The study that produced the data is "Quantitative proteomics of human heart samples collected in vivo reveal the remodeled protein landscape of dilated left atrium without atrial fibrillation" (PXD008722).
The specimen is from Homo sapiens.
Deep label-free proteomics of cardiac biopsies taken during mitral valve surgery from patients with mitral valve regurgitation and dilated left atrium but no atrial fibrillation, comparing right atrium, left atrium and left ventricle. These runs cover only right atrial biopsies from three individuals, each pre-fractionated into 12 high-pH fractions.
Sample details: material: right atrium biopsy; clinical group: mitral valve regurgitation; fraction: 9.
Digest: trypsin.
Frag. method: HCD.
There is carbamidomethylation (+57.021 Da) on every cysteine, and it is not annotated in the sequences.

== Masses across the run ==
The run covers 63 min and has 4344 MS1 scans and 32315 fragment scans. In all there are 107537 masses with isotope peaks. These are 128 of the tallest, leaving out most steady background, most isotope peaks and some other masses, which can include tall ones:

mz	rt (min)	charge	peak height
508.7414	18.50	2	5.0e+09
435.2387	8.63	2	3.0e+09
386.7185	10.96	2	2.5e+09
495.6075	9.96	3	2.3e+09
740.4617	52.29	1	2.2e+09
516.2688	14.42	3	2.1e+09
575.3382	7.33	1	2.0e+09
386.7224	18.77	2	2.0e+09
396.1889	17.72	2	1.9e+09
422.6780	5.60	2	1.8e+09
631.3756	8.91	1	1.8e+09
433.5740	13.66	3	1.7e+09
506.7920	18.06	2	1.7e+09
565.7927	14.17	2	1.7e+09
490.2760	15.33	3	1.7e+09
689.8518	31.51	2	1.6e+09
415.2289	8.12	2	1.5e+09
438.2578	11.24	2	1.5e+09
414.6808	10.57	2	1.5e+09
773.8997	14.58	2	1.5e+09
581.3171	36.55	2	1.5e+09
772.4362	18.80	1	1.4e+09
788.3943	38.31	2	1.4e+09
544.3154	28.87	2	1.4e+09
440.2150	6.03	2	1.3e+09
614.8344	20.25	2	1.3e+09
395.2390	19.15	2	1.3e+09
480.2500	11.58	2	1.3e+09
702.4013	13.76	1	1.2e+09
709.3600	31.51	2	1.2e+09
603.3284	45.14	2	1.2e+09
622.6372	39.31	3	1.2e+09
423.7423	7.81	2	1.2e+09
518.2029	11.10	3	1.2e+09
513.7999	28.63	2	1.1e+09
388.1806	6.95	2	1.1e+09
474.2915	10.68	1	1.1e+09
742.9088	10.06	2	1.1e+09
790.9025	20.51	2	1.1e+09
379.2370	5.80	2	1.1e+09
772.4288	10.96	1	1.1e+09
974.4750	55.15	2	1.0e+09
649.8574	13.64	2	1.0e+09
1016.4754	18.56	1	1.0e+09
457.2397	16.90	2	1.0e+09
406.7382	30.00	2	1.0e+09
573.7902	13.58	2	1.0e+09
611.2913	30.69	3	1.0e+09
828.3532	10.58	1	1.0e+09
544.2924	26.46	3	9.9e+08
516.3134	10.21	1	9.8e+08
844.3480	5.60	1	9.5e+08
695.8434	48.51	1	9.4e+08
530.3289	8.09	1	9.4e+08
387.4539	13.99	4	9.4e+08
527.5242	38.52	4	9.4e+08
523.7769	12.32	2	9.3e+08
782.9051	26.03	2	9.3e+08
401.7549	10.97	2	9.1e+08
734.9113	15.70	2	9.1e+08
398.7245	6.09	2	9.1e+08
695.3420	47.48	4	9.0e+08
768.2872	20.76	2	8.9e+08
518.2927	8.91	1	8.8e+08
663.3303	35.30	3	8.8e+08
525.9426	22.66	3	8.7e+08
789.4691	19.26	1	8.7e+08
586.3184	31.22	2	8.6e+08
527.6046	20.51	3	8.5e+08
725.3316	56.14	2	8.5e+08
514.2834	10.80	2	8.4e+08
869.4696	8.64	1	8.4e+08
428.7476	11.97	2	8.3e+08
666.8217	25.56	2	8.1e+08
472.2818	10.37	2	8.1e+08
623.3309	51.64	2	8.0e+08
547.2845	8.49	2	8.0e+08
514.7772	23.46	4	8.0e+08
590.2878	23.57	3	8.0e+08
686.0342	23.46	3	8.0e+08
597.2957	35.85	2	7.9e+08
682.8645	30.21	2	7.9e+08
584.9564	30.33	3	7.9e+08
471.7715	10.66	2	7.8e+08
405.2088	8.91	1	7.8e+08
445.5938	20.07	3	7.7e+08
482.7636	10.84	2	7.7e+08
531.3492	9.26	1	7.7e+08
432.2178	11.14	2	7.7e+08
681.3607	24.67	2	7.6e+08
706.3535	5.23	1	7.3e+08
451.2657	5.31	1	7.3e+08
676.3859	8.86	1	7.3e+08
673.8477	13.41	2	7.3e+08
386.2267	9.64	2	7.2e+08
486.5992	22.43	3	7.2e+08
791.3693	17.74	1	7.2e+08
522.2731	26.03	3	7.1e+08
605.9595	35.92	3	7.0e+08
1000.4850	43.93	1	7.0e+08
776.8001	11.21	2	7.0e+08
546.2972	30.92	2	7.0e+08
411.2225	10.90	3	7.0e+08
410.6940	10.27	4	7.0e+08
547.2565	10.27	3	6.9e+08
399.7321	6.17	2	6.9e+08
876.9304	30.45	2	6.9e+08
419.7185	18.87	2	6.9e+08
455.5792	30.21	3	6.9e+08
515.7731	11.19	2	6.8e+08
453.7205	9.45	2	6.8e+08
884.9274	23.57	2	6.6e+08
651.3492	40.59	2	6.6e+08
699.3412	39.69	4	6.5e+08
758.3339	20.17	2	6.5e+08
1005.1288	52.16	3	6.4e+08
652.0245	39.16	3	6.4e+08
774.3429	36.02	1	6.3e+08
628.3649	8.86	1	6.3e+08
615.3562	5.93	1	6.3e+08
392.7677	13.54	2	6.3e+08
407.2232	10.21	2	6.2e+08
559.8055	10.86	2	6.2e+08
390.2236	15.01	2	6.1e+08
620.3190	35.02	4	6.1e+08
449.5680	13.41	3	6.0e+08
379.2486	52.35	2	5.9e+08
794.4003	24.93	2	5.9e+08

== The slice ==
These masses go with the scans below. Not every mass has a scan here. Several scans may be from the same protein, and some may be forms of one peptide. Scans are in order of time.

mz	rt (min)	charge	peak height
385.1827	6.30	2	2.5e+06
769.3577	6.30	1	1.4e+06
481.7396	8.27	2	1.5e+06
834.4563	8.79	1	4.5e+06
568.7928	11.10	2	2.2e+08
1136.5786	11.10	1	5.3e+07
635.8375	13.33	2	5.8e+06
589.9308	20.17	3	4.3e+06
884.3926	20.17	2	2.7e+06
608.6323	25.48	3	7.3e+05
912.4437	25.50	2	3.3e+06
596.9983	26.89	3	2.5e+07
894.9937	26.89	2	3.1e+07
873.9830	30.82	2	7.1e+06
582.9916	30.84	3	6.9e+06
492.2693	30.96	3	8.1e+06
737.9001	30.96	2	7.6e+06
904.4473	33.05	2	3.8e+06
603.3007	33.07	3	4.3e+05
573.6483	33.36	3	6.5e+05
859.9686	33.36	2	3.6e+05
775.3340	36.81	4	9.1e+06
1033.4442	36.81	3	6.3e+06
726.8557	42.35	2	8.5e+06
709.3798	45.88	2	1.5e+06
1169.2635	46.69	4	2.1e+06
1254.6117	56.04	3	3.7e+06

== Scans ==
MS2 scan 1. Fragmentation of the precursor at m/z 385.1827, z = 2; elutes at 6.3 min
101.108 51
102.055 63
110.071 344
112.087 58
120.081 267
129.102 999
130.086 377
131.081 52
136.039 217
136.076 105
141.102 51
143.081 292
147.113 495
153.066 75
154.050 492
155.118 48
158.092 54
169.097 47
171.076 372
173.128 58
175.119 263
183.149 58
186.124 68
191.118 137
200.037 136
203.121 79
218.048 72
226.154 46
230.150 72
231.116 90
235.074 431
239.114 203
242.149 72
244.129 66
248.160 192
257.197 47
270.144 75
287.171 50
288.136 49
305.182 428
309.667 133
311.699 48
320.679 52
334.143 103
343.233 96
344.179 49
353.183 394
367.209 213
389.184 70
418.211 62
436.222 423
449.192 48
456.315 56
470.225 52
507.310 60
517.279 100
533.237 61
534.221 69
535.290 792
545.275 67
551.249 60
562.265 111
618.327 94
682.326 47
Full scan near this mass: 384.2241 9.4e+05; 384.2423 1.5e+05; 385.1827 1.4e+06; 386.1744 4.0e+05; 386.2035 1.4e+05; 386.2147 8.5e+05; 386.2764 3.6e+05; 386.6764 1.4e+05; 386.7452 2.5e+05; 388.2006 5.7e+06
Peptide call: SM(ox)VMGTK
P(correct): 99%
Source protein: Perilipin-4 (PLIN4, Q96Q06)
Ions assigned: 101.108 Imm-K, 129.102 y1-H2O, 130.086 y1-NH3, 147.113 y1, 171.076 b2-CH4SO, 230.150 y2-H2O, 235.074 b2, 248.160 y2, 270.144 b3-CH4SO, 287.171 y3-H2O, 288.136 internal VMG, 305.182 y3, 334.143 b3, 353.183 p-CH4SO(2+), 389.184 internal VMGT, 418.211 y4-H2O, 436.222 y4, 517.279 y5-H2O, 535.290 y5, 618.327 y6-CH4SO, 682.326 y6

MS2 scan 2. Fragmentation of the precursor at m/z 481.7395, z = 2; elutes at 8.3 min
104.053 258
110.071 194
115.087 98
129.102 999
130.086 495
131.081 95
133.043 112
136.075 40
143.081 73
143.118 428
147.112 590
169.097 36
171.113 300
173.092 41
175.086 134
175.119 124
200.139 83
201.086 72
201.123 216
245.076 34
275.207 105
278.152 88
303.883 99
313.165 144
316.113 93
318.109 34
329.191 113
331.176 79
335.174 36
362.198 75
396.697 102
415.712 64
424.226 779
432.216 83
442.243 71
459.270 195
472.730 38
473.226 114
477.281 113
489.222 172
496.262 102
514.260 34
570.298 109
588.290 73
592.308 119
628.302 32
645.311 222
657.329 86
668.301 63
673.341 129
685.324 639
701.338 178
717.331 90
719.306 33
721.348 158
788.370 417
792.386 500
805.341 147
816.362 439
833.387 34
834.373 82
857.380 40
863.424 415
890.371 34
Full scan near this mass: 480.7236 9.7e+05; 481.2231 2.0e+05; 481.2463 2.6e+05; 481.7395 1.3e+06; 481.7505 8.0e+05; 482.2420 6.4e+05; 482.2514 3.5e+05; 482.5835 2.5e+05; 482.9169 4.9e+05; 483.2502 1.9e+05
Peptide call: DIRENGMK
P(correct): 99%
Source protein: Ribulose-phosphate 3-epimerase (RPE, Q96AT9) (or a close relative)
Ions assigned: 104.053 Imm-M, 129.102 y1-H2O, 130.086 y1-NH3, 147.112 y1, 201.123 a2, 278.152 y2, 335.174 y3, 415.712 y7-NH3(2+), 424.226 y7(2+), 472.730 p-H2O(2+), 473.226 p-NH3(2+), 514.260 b4, 628.302 b5, 657.329 a6, 668.301 b6-NH3, 685.324 b6, 717.331 y6-NH3, 788.370 a7, 816.362 b7
Probably co-isolated: SACGVCPGR, 2+, precursor 482.21. Ions: 175.119 y1, 329.191 y3, 489.222 y4, 588.290 y5, 645.311 y6, 805.341 y7

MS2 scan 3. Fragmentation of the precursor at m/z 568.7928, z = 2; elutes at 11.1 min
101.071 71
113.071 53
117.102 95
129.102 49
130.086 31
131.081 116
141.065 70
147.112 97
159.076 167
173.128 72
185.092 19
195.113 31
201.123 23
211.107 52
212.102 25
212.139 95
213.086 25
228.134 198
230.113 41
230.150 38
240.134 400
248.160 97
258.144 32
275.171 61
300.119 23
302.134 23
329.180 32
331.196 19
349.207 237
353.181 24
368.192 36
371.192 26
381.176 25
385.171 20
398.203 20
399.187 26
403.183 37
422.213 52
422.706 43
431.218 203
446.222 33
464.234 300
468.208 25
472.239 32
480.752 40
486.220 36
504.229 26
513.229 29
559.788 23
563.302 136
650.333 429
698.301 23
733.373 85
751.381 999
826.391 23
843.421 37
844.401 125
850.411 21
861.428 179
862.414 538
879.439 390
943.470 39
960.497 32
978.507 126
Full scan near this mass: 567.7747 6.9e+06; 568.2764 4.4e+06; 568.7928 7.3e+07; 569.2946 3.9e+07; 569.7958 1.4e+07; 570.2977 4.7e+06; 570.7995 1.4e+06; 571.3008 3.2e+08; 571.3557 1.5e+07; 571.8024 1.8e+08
Peptide call: GTVQTSVDTTK
P(correct): 99%
Source protein: Perilipin-4 (PLIN4, Q96Q06)
Ions assigned: 101.071 Imm-Q, 129.102 y1-H2O, 130.086 y1-NH3, 131.081 a2, 141.065 b2-H2O, 147.112 y1, 159.076 b2, 173.128 internal TV-CO, 201.123 internal TV, 212.102 internal QT-H2O, 228.134 internal VQ, 230.113 internal QT, 230.150 a3, 240.134 b3-H2O, 248.160 y2, 258.144 b3, 302.134 internal SVD, 329.180 internal TVQ, 331.196 y3-H2O, 349.207 y3, 368.192 b4-H2O, 403.183 internal TSVD, 431.218 y8-H2O(2+), 446.222 y4-H2O, 464.234 y4, 480.752 y9-H2O(2+), 559.788 p-H2O(2+), 563.302 y5, 650.333 y6, 733.373 y7-H2O, 751.381 y7, 861.428 y8-H2O, 862.414 y8-NH3, 879.439 y8, 960.497 y9-H2O, 978.507 y9

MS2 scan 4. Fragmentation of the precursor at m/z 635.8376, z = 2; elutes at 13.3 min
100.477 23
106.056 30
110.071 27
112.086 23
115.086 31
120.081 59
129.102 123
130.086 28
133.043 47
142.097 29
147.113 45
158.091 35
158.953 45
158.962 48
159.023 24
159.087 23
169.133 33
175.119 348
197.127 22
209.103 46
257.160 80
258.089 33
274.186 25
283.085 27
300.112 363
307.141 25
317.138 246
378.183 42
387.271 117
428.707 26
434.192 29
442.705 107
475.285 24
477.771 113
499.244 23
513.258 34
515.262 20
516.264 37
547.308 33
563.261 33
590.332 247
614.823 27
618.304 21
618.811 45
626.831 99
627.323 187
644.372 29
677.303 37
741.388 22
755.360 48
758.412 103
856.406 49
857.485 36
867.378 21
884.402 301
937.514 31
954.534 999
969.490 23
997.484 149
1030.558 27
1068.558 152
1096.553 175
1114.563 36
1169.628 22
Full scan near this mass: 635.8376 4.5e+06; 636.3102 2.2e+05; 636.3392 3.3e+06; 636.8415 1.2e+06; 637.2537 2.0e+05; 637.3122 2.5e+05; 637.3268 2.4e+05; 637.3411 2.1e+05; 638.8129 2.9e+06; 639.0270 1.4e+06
Peptide call: CRPVNQEIVR
P(correct): 99%
Source protein: Basement membrane-specific heparan sulfate proteoglycan core protein (HSPG2, P98160)
Ions assigned: 112.086 Imm-R-NH3, 133.043 a1, 158.091 y1-NH3, 169.133 internal PV-CO, 175.119 y1, 197.127 internal PV, 257.160 y2-NH3, 274.186 y2, 300.112 b2-NH3, 317.138 b2, 378.183 b6(2+), 387.271 y3, 434.192 b7-NH3(2+), 442.705 b7(2+), 477.771 y8(2+), 499.244 b8(2+), 513.258 b4, 547.308 y9-NH3(2+), 626.831 p-H2O(2+), 627.323 p-NH3(2+), 644.372 y5, 741.388 y6-NH3, 755.360 b6, 758.412 y6, 856.406 a7, 857.485 y7, 867.378 b7-NH3, 884.402 b7, 937.514 y8-NH3, 954.534 y8, 969.490 a8, 997.484 b8, 1068.558 a9, 1096.553 b9

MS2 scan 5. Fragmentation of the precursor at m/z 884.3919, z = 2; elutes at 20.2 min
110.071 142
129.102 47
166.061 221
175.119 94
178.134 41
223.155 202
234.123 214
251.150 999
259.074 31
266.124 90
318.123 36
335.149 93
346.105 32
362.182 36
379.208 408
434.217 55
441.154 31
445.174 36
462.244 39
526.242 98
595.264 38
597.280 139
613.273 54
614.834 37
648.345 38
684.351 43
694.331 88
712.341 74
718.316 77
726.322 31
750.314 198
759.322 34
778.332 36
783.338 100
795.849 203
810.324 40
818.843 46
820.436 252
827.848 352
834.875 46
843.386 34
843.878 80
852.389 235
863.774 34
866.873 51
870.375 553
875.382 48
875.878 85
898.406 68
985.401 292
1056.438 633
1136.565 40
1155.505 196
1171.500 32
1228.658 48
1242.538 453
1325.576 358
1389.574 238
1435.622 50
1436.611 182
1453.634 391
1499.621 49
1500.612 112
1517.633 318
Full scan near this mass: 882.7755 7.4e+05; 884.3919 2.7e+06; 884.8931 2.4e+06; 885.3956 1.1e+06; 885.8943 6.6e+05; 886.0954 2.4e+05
Peptide call: LHQM(ox)SVADSGEYVCR
P(correct): 99%
Source protein: Basement membrane-specific heparan sulfate proteoglycan core protein (HSPG2, P98160)
Ions assigned: 110.071 Imm-H, 175.119 y1, 223.155 a2, 251.150 b2, 266.124 internal HQ, 318.123 y2-NH3, 335.149 y2, 362.182 b3-NH3, 379.208 b3, 434.217 y3, 462.244 b4-CH4SO, 526.242 b4, 595.264 b5-H2O, 597.280 y4, 613.273 b5, 648.345 b6-CH4SO, 684.351 a6, 694.331 b6-H2O, 712.341 b6, 726.322 y5, 750.314 y13-H2O(2+), 759.322 y13(2+), 783.338 y6, 795.849 y14-CH4SO(2+), 818.843 y14-H2O(2+), 827.848 y14(2+), 852.389 p-CH4SO(2+), 870.375 y7, 875.382 p-H2O(2+), 875.878 p-NH3(2+), 898.406 b8, 985.401 y8, 1056.438 y9, 1155.505 y10, 1171.500 b11, 1242.538 y11, 1325.576 y12-CH4SO, 1389.574 y12, 1453.634 y13-CH4SO, 1499.621 y13-H2O, 1500.612 y13-NH3, 1517.633 y13

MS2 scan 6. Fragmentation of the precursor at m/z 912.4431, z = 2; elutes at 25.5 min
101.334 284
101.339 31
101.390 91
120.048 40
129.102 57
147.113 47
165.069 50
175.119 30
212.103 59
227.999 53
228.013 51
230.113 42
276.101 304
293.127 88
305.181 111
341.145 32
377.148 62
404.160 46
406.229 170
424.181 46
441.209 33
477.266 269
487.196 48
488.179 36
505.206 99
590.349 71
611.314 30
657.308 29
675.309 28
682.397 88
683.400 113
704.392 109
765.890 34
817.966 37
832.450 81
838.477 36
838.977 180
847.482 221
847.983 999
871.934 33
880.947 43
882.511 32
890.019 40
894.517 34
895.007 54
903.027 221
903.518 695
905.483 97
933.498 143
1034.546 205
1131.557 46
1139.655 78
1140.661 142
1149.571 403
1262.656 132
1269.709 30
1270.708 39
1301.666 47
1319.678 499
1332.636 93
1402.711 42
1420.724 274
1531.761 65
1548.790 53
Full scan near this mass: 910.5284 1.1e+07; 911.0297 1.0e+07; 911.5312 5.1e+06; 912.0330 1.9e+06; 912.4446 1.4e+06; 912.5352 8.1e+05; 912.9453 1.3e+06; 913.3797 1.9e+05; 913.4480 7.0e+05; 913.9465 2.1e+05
Peptide call: GAM(ox)QTGLN(deam)TTQNIATGTK
P(correct): 99%
Source protein: Perilipin-4 (PLIN4, Q96Q06)
Ions assigned: 129.102 y1-H2O, 147.113 y1, 212.103 b3-CH4SO, 230.113 internal QT, 276.101 b3, 305.181 y3, 377.148 internal M(ox)QT, 404.160 b4, 406.229 y4, 441.209 b5-CH4SO, 477.266 y5, 487.196 b5-H2O, 488.179 b5-NH3, 505.206 b5, 590.349 y6, 611.314 b7-CH4SO, 657.308 b7-H2O, 675.309 b7, 704.392 y7, 765.890 y15-H2O(2+), 832.450 y8, 933.498 y9, 1034.546 y10, 1131.557 y11-H2O, 1149.571 y11, 1262.656 y12, 1301.666 y13-H2O, 1319.678 y13, 1402.711 y14-H2O, 1420.724 y14, 1531.761 y15-NH3, 1548.790 y15

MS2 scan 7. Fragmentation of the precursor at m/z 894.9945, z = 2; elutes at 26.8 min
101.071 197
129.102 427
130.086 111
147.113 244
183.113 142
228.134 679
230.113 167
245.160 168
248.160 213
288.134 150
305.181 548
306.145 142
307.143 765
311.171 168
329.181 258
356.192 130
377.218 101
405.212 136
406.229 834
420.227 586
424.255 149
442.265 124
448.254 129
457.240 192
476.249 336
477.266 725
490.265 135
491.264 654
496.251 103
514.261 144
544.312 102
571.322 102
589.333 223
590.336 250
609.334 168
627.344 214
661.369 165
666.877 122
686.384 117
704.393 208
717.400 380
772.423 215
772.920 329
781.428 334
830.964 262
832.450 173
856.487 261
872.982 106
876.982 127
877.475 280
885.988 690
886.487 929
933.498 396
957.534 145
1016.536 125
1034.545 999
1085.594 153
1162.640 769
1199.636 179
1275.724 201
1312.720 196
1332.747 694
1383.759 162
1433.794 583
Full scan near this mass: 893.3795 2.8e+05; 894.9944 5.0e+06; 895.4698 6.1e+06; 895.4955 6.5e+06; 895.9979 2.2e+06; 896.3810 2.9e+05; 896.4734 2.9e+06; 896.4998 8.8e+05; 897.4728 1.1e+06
Peptide call: GAVQTGLKTTQNIATGTK
P(correct): 99%
Source protein: Perilipin-4 (PLIN4, Q96Q06)
Ions assigned: 101.071 a2, 129.102 y1-H2O, 130.086 y1-NH3, 147.113 y1, 228.134 b3, 230.113 internal QT, 248.160 y2, 305.181 y3, 311.171 internal VQT-H2O, 329.181 internal VQT, 356.192 b4, 406.229 y4, 457.240 b5, 477.266 y5, 496.251 b6-H2O, 514.261 b6, 609.334 b7-H2O, 627.344 b7, 666.877 y13(2+), 686.384 y7-H2O, 704.393 y7, 717.400 y14(2+), 772.423 y15-H2O(2+), 772.920 y15-NH3(2+), 781.428 y15(2+), 830.964 y16(2+), 832.450 y8, 856.487 b9, 885.988 p-H2O(2+), 886.487 p-NH3(2+), 933.498 y9, 957.534 b10, 1016.536 y10-H2O, 1034.545 y10, 1085.594 b11, 1162.640 y11, 1199.636 b12, 1275.724 y12, 1312.720 b13, 1332.747 y13, 1383.759 b14, 1433.794 y14

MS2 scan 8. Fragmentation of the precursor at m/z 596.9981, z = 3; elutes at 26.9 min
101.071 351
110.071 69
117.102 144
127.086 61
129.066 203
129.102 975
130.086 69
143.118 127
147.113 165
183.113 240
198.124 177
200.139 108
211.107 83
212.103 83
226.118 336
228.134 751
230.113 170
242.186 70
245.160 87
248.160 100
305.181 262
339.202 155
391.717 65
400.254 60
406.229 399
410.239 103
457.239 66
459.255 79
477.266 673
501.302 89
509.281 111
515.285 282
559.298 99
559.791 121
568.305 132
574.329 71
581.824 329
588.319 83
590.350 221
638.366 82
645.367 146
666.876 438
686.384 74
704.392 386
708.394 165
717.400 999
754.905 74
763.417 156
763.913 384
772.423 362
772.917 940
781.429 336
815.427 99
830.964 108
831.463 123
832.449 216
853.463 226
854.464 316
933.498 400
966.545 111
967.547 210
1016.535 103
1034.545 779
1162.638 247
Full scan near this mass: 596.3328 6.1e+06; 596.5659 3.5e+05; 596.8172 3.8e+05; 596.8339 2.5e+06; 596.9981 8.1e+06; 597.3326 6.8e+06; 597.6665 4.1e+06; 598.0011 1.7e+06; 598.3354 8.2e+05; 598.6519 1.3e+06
Same neutral mass as scan 7, at another charge and at about the same time. The peaks in common include scan 7's y8, y9, y10, y11, y13(2+), y14(2+), y15(2+) and y16(2+).
Peptide call: GAVQTGLKTTQNIATGTK
P(correct): 99%
Source protein: Perilipin-4 (PLIN4, Q96Q06)
Ions assigned: 101.071 a2, 129.066 b2, 129.102 y1-H2O, 130.086 y1-NH3, 147.113 y1, 200.139 a3, 212.103 internal QT-H2O, 228.134 b3, 230.113 internal QT, 242.186 internal LK, 248.160 y2, 305.181 y3, 400.254 internal TGLK, 406.229 y4, 457.239 b5, 459.255 y5-H2O, 477.266 y5, 581.824 y11(2+), 590.350 y6, 638.366 y12(2+), 666.876 y13(2+), 686.384 y7-H2O, 704.392 y7, 708.394 y14-H2O(2+), 717.400 y14(2+), 772.423 y15-H2O(2+), 772.917 y15-NH3(2+), 781.429 y15(2+), 815.427 y8-NH3, 830.964 y16(2+), 831.463 y16(2+)+i, 832.449 y8, 933.498 y9, 1016.535 y10-H2O, 1034.545 y10, 1162.638 y11

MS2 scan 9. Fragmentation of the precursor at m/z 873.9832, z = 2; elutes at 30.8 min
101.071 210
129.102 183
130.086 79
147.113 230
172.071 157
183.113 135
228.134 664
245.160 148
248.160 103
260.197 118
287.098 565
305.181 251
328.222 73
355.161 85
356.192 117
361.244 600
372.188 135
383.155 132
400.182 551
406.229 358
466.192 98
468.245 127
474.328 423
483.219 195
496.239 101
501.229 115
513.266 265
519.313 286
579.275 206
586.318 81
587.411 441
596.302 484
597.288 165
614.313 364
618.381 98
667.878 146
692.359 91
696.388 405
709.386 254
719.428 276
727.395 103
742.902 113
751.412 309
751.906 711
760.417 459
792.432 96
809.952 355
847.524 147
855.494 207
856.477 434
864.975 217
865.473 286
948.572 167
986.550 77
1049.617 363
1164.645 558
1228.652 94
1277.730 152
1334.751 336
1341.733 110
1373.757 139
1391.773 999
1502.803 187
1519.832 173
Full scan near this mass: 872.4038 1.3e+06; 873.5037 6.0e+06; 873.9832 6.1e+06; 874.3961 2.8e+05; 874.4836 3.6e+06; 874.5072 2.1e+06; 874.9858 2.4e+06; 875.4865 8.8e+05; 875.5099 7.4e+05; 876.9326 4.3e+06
Peptide call: GAVQGGLDTTKTVLTGTK
P(correct): 99%
Source protein: Perilipin-4 (PLIN4, Q96Q06)
Ions assigned: 101.071 a2, 129.102 y1-H2O, 130.086 y1-NH3, 147.113 y1, 228.134 b3, 248.160 y2, 305.181 y3, 356.192 b4, 406.229 y4, 519.313 y5, 618.381 y6, 667.878 y13(2+), 696.388 y14(2+), 719.428 y7, 751.412 y15-H2O(2+), 751.906 y15-NH3(2+), 760.417 y15(2+), 809.952 y16(2+), 847.524 y8, 864.975 p-H2O(2+), 865.473 p-NH3(2+), 948.572 y9, 1049.617 y10, 1164.645 y11, 1228.652 b13, 1277.730 y12, 1334.751 y13, 1341.733 b14, 1373.757 y14-H2O, 1391.773 y14, 1502.803 y15-NH3, 1519.832 y15

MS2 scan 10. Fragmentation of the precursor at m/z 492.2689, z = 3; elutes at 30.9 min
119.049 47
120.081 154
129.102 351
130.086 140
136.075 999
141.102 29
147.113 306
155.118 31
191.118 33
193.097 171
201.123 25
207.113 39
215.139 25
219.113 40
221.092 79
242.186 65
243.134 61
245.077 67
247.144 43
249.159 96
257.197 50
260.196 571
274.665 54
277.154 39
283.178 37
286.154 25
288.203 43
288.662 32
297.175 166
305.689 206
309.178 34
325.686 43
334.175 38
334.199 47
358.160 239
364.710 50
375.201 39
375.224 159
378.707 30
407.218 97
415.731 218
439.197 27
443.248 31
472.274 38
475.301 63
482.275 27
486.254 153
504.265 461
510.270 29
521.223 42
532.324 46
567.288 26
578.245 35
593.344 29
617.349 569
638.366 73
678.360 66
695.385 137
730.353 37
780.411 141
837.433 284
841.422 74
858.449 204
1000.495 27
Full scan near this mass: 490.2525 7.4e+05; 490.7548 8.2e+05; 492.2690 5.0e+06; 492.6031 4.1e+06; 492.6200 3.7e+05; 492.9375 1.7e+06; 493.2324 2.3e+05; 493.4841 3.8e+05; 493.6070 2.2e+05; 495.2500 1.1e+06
Peptide call: KKFAYGYIEDLK
P(correct): 99%
Source protein: Leukocyte elastase inhibitor (SERPINB1, P30740)
Ions assigned: 120.081 Imm-F, 129.102 b2(2+), 130.086 y1-NH3, 136.075 Imm-Y, 147.113 y1, 191.118 internal FA-CO, 193.097 internal YG-CO, 215.139 internal IE-CO, 219.113 internal FA, 221.092 internal YG, 242.186 y2-H2O, 243.134 internal IE, 245.077 internal ED, 249.159 internal YI-CO, 257.197 b2, 260.196 y2, 277.154 internal YI, 309.178 y5(2+), 334.175 internal GYI, 358.160 internal IED, 375.224 y3, 439.197 internal FAYG, 475.301 b4, 486.254 y4-H2O, 504.265 y4, 510.270 internal KFAY, 521.223 internal YIED, 617.349 y5, 638.366 b5, 678.360 b6-NH3, 695.385 b6, 780.411 y6, 837.433 y7, 841.422 b7-NH3, 858.449 b7, 1000.495 y8

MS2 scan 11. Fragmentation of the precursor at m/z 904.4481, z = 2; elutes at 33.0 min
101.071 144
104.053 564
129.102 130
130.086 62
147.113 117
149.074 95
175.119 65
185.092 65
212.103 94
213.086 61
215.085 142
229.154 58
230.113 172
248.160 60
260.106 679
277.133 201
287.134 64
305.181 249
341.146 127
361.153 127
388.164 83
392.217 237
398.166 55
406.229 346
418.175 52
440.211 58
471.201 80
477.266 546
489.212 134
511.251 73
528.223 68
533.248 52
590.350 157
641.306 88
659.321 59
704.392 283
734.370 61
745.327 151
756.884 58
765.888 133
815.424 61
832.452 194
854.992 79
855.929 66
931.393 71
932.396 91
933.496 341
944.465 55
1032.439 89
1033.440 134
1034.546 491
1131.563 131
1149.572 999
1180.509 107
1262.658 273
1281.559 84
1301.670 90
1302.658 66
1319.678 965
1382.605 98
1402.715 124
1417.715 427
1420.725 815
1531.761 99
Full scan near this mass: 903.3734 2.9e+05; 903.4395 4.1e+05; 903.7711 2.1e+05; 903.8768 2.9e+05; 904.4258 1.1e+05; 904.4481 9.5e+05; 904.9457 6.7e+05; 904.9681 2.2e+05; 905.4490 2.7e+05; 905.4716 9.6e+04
Against scan 6, the neutral mass is about 15.99 Da lighter. Shared peaks include that scan's y7, y8, y9, y10, y11, y12, y13 and y14. Moved by the same mass: that scan's b3 to 260.106, b4 to 388.164, b5 to 489.212, b7 to 659.321.
Peptide call: GAMQTGLN(deam)TTQNIATGTK
P(correct): 99%
Source protein: Perilipin-4 (PLIN4, Q96Q06)
Ions assigned: 101.071 a2, 104.053 Imm-M, 129.102 y1-H2O, 130.086 y1-NH3, 147.113 y1, 212.103 internal QT-H2O, 230.113 internal QT, 248.160 y2, 260.106 b3, 287.134 internal QTG, 305.181 y3, 361.153 internal MQT, 388.164 b4, 406.229 y4, 418.175 internal MQTG, 471.201 b5-H2O, 477.266 y5, 489.212 b5, 528.223 b6-H2O, 590.350 y6, 641.306 b7-H2O, 659.321 b7, 704.392 y7, 765.888 y15-H2O(2+), 815.424 y8-NH3, 832.452 y8, 933.496 y9, 1034.546 y10, 1131.563 y11-H2O, 1149.572 y11, 1262.658 y12, 1301.670 y13-H2O, 1302.658 y13-NH3, 1319.678 y13, 1402.715 y14-H2O, 1420.725 y14, 1531.761 y15-NH3

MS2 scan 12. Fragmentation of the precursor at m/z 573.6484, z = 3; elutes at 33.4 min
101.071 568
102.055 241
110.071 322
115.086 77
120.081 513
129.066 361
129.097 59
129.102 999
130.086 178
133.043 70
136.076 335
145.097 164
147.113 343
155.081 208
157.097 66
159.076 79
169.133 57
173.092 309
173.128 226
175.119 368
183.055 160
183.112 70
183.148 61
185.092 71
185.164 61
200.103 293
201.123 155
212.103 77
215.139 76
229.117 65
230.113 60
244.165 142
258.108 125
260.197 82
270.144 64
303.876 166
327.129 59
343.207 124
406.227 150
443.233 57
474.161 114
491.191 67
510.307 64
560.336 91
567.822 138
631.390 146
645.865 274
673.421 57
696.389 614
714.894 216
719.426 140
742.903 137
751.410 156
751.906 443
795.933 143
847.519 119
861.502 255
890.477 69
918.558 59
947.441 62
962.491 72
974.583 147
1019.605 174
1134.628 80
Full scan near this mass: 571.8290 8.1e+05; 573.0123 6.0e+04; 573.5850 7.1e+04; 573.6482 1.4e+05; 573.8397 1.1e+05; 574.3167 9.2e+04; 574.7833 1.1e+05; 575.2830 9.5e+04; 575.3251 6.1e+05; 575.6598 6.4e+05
Peptide call: GAAQTGVDTAKTVLTGTK
P(correct): 99%
Source protein: Perilipin-4 (PLIN4, Q96Q06)
Ions assigned: 101.071 a2, 129.066 b2, 129.102 y1-H2O, 130.086 y1-NH3, 147.113 y1, 200.103 b3, 406.227 y4, 510.307 y10(2+), 567.822 y11(2+), 645.865 y13(2+), 696.389 y14(2+), 719.426 y7, 751.410 y15-H2O(2+), 751.906 y15-NH3(2+), 795.933 y16(2+), 847.519 y8, 918.558 y9, 1019.605 y10, 1134.628 y11

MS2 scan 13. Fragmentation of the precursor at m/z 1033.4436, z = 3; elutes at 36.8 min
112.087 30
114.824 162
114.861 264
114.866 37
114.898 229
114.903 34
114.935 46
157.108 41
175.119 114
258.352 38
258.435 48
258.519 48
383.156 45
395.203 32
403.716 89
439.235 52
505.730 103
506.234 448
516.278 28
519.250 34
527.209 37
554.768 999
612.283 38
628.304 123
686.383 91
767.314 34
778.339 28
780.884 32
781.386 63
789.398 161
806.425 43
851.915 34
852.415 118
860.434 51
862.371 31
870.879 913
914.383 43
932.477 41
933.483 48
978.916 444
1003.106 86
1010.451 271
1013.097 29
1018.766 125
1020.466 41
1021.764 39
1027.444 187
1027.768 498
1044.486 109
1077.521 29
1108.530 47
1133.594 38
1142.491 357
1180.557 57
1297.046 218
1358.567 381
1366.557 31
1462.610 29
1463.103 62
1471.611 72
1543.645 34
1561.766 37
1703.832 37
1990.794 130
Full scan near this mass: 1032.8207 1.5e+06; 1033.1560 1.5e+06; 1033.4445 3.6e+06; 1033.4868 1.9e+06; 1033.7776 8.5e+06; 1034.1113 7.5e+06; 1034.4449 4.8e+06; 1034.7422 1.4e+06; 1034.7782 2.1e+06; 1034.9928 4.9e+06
Peptide call: RFSDTCFLDTDGQATCDACAPGYTGRR
P(correct): 99%
Source protein: Basement membrane-specific heparan sulfate proteoglycan core protein (HSPG2, P98160)
Ions assigned: 112.087 Imm-R-NH3, 157.108 y1-H2O, 175.119 y1, 395.203 y7-NH3(2+), 403.716 y7(2+), 439.235 y8(2+), 506.234 b4, 519.250 y9(2+), 554.768 y10(2+), 612.283 y11(2+), 767.314 b6, 778.339 y14(2+), 789.398 y7-NH3, 806.425 y7, 860.434 y8-NH3, 862.371 y16-NH3(2+), 870.879 y16(2+), 914.383 b7, 978.916 y18(2+), 1020.466 y9-NH3, 1027.444 p-H2O(3+), 1027.768 p-NH3(3+), 1108.530 y10, 1142.491 b9, 1297.046 y23(2+), 1358.567 b11, 1366.557 y12-NH3, 1462.610 b26(2+), 1463.103 y26-NH3(2+), 1471.611 y26(2+), 1543.645 b13, 1990.794 b17

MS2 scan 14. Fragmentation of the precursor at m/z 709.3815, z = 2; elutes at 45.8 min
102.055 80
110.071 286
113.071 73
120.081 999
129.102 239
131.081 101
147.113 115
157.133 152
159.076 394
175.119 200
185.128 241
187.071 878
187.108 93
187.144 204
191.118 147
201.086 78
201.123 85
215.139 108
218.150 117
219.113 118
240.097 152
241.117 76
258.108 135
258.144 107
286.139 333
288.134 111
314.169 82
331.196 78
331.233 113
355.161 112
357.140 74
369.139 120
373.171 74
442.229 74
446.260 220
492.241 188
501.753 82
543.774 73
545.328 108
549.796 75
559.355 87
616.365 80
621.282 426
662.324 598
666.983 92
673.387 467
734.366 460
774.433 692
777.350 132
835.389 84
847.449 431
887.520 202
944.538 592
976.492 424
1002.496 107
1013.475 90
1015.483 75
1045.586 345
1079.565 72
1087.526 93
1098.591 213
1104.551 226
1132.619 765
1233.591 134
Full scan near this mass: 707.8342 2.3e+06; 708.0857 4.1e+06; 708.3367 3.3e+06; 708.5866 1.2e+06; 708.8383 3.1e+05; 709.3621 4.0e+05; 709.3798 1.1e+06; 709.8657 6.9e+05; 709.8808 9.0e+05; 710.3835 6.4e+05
Peptide call: DAVSTGLTGAVN(deam)LAK
P(correct): 99%
Source protein: Perilipin-4 (PLIN4, Q96Q06)
Ions assigned: 129.102 y1-H2O, 147.113 y1, 157.133 internal LA-CO, 159.076 a2, 185.128 internal LA, 187.071 b2, 187.108 internal VS, 187.144 internal LT-CO, 201.123 y2-NH3, 215.139 internal LT, 218.150 y2, 258.144 a3, 286.139 b3, 331.233 y3, 355.161 b4-H2O, 373.171 b4, 446.260 y4, 545.328 y5, 616.365 y6, 673.387 y7, 774.433 y8, 887.520 y9, 944.538 y10, 1045.586 y11, 1087.526 b12, 1132.619 y12

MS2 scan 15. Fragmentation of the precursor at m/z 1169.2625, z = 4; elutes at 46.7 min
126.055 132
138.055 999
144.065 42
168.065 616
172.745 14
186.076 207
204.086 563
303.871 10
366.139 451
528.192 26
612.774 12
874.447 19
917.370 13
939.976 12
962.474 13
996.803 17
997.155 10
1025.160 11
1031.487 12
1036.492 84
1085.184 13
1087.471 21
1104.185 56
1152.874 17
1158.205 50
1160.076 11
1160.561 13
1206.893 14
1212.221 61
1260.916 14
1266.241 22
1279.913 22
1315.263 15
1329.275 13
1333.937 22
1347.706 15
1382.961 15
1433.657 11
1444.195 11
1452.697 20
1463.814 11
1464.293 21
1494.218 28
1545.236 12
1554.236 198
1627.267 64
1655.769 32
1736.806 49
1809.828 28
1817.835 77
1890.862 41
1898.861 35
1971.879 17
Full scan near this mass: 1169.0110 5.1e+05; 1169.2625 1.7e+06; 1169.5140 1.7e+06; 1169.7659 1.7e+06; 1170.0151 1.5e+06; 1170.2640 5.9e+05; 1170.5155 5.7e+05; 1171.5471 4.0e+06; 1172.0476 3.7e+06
Peptide call: none found

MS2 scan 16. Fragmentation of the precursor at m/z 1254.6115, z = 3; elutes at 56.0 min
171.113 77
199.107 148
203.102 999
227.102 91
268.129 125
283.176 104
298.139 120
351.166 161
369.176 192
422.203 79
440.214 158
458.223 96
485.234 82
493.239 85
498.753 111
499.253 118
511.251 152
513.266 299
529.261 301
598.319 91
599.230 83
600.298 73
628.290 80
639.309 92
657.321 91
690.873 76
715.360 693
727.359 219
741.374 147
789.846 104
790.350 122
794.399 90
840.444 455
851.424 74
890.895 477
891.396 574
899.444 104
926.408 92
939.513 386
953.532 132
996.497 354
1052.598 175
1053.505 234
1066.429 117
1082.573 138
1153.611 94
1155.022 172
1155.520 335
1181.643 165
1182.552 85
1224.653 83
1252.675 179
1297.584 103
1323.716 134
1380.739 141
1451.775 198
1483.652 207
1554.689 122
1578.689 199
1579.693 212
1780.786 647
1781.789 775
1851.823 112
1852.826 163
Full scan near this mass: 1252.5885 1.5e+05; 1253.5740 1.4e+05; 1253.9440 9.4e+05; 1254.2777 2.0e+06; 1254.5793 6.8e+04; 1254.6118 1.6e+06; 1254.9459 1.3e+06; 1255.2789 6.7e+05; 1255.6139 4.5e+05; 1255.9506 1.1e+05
Peptide call: VAGEGALELVLEAAGAPTSTAAPEAGEDEGPPSPGKTEPS with an M+2 precursor
P(correct): 99%
Source protein: DNL-type zinc finger protein (DNLZ, Q5SXM8)
Ions assigned: 171.113 b2, 199.107 internal PT, 203.102 y2, 227.102 internal PE, 283.176 internal PGK, 298.139 internal APE, 369.176 internal AAPE, 458.223 internal PTSTA, 485.234 b6, 498.753 y10(2+), 499.253 y10(2+)+i, 513.266 internal PGKTE, 529.261 internal PTSTAA, 598.319 b7, 599.230 internal PEAGED, 600.298 y6-H2O, 715.360 y7, 727.359 b8, 840.444 b9, 890.895 y18(2+), 891.396 y18(2+)+i, 899.444 y9, 926.408 y19(2+), 939.513 b10, 996.497 y10, 1052.598 b11, 1155.022 y24(2+), 1155.520 y24(2+)+i, 1181.643 b12, 1182.552 y12, 1252.675 b13, 1297.584 y13, 1323.716 b14, 1380.739 b15, 1451.775 b16, 1483.652 y15, 1554.689 y16, 1780.786 y18, 1781.789 y18+i, 1851.823 y19, 1852.826 y19+i

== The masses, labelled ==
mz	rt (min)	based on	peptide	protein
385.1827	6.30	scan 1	SM(ox)VMGTK	PLIN4
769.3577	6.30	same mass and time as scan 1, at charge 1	SM(ox)VMGTK	PLIN4
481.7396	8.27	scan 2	DIRENGMK	RPE (or a close relative)
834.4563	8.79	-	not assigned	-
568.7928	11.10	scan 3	GTVQTSVDTTK	PLIN4
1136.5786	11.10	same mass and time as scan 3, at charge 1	GTVQTSVDTTK	PLIN4
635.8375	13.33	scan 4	CRPVNQEIVR	HSPG2
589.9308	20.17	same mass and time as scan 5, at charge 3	LHQM(ox)SVADSGEYVCR	HSPG2
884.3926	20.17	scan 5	LHQM(ox)SVADSGEYVCR	HSPG2
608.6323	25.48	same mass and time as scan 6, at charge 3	GAM(ox)QTGLN(deam)TTQNIATGTK	PLIN4
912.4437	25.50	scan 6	GAM(ox)QTGLN(deam)TTQNIATGTK	PLIN4
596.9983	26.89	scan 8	GAVQTGLKTTQNIATGTK	PLIN4
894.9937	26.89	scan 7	GAVQTGLKTTQNIATGTK	PLIN4
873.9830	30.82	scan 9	GAVQGGLDTTKTVLTGTK	PLIN4
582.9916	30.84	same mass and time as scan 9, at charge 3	GAVQGGLDTTKTVLTGTK	PLIN4
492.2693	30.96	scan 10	KKFAYGYIEDLK	SERPINB1
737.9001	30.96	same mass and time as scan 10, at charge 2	KKFAYGYIEDLK	SERPINB1
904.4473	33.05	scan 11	GAMQTGLN(deam)TTQNIATGTK	PLIN4
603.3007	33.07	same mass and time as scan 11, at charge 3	GAMQTGLN(deam)TTQNIATGTK	PLIN4
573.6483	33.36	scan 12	GAAQTGVDTAKTVLTGTK	PLIN4
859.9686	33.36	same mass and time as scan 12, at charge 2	GAAQTGVDTAKTVLTGTK	PLIN4
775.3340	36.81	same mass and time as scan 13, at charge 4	RFSDTCFLDTDGQATCDACAPGYTGRR	HSPG2
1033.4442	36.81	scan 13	RFSDTCFLDTDGQATCDACAPGYTGRR	HSPG2
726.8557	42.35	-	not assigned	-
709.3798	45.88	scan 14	DAVSTGLTGAVN(deam)LAK	PLIN4
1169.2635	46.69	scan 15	not assigned	-
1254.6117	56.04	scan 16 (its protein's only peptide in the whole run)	VAGEGALELVLEAAGAPTSTAAPEAGEDEGPPSPGKTEPS with an M+2 precursor	DNLZ (rests on one peptide)

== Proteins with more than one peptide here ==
- Scans 1, 3, 6, 7, 8, 9, 11, 12 and 14: 7 peptides of Perilipin-4 (PLIN4, Q96Q06). These scans cover residues 394-400, 416-433, 647-664, 680-697, 713-723, 896-910 and 1010-1027 of its 1371 residues.
- Scans 4, 5 and 13: 3 peptides of Basement membrane-specific heparan sulfate proteoglycan core protein (HSPG2, P98160). These scans cover residues 824-850, 869-878 and 2683-2697 of its 4391 residues.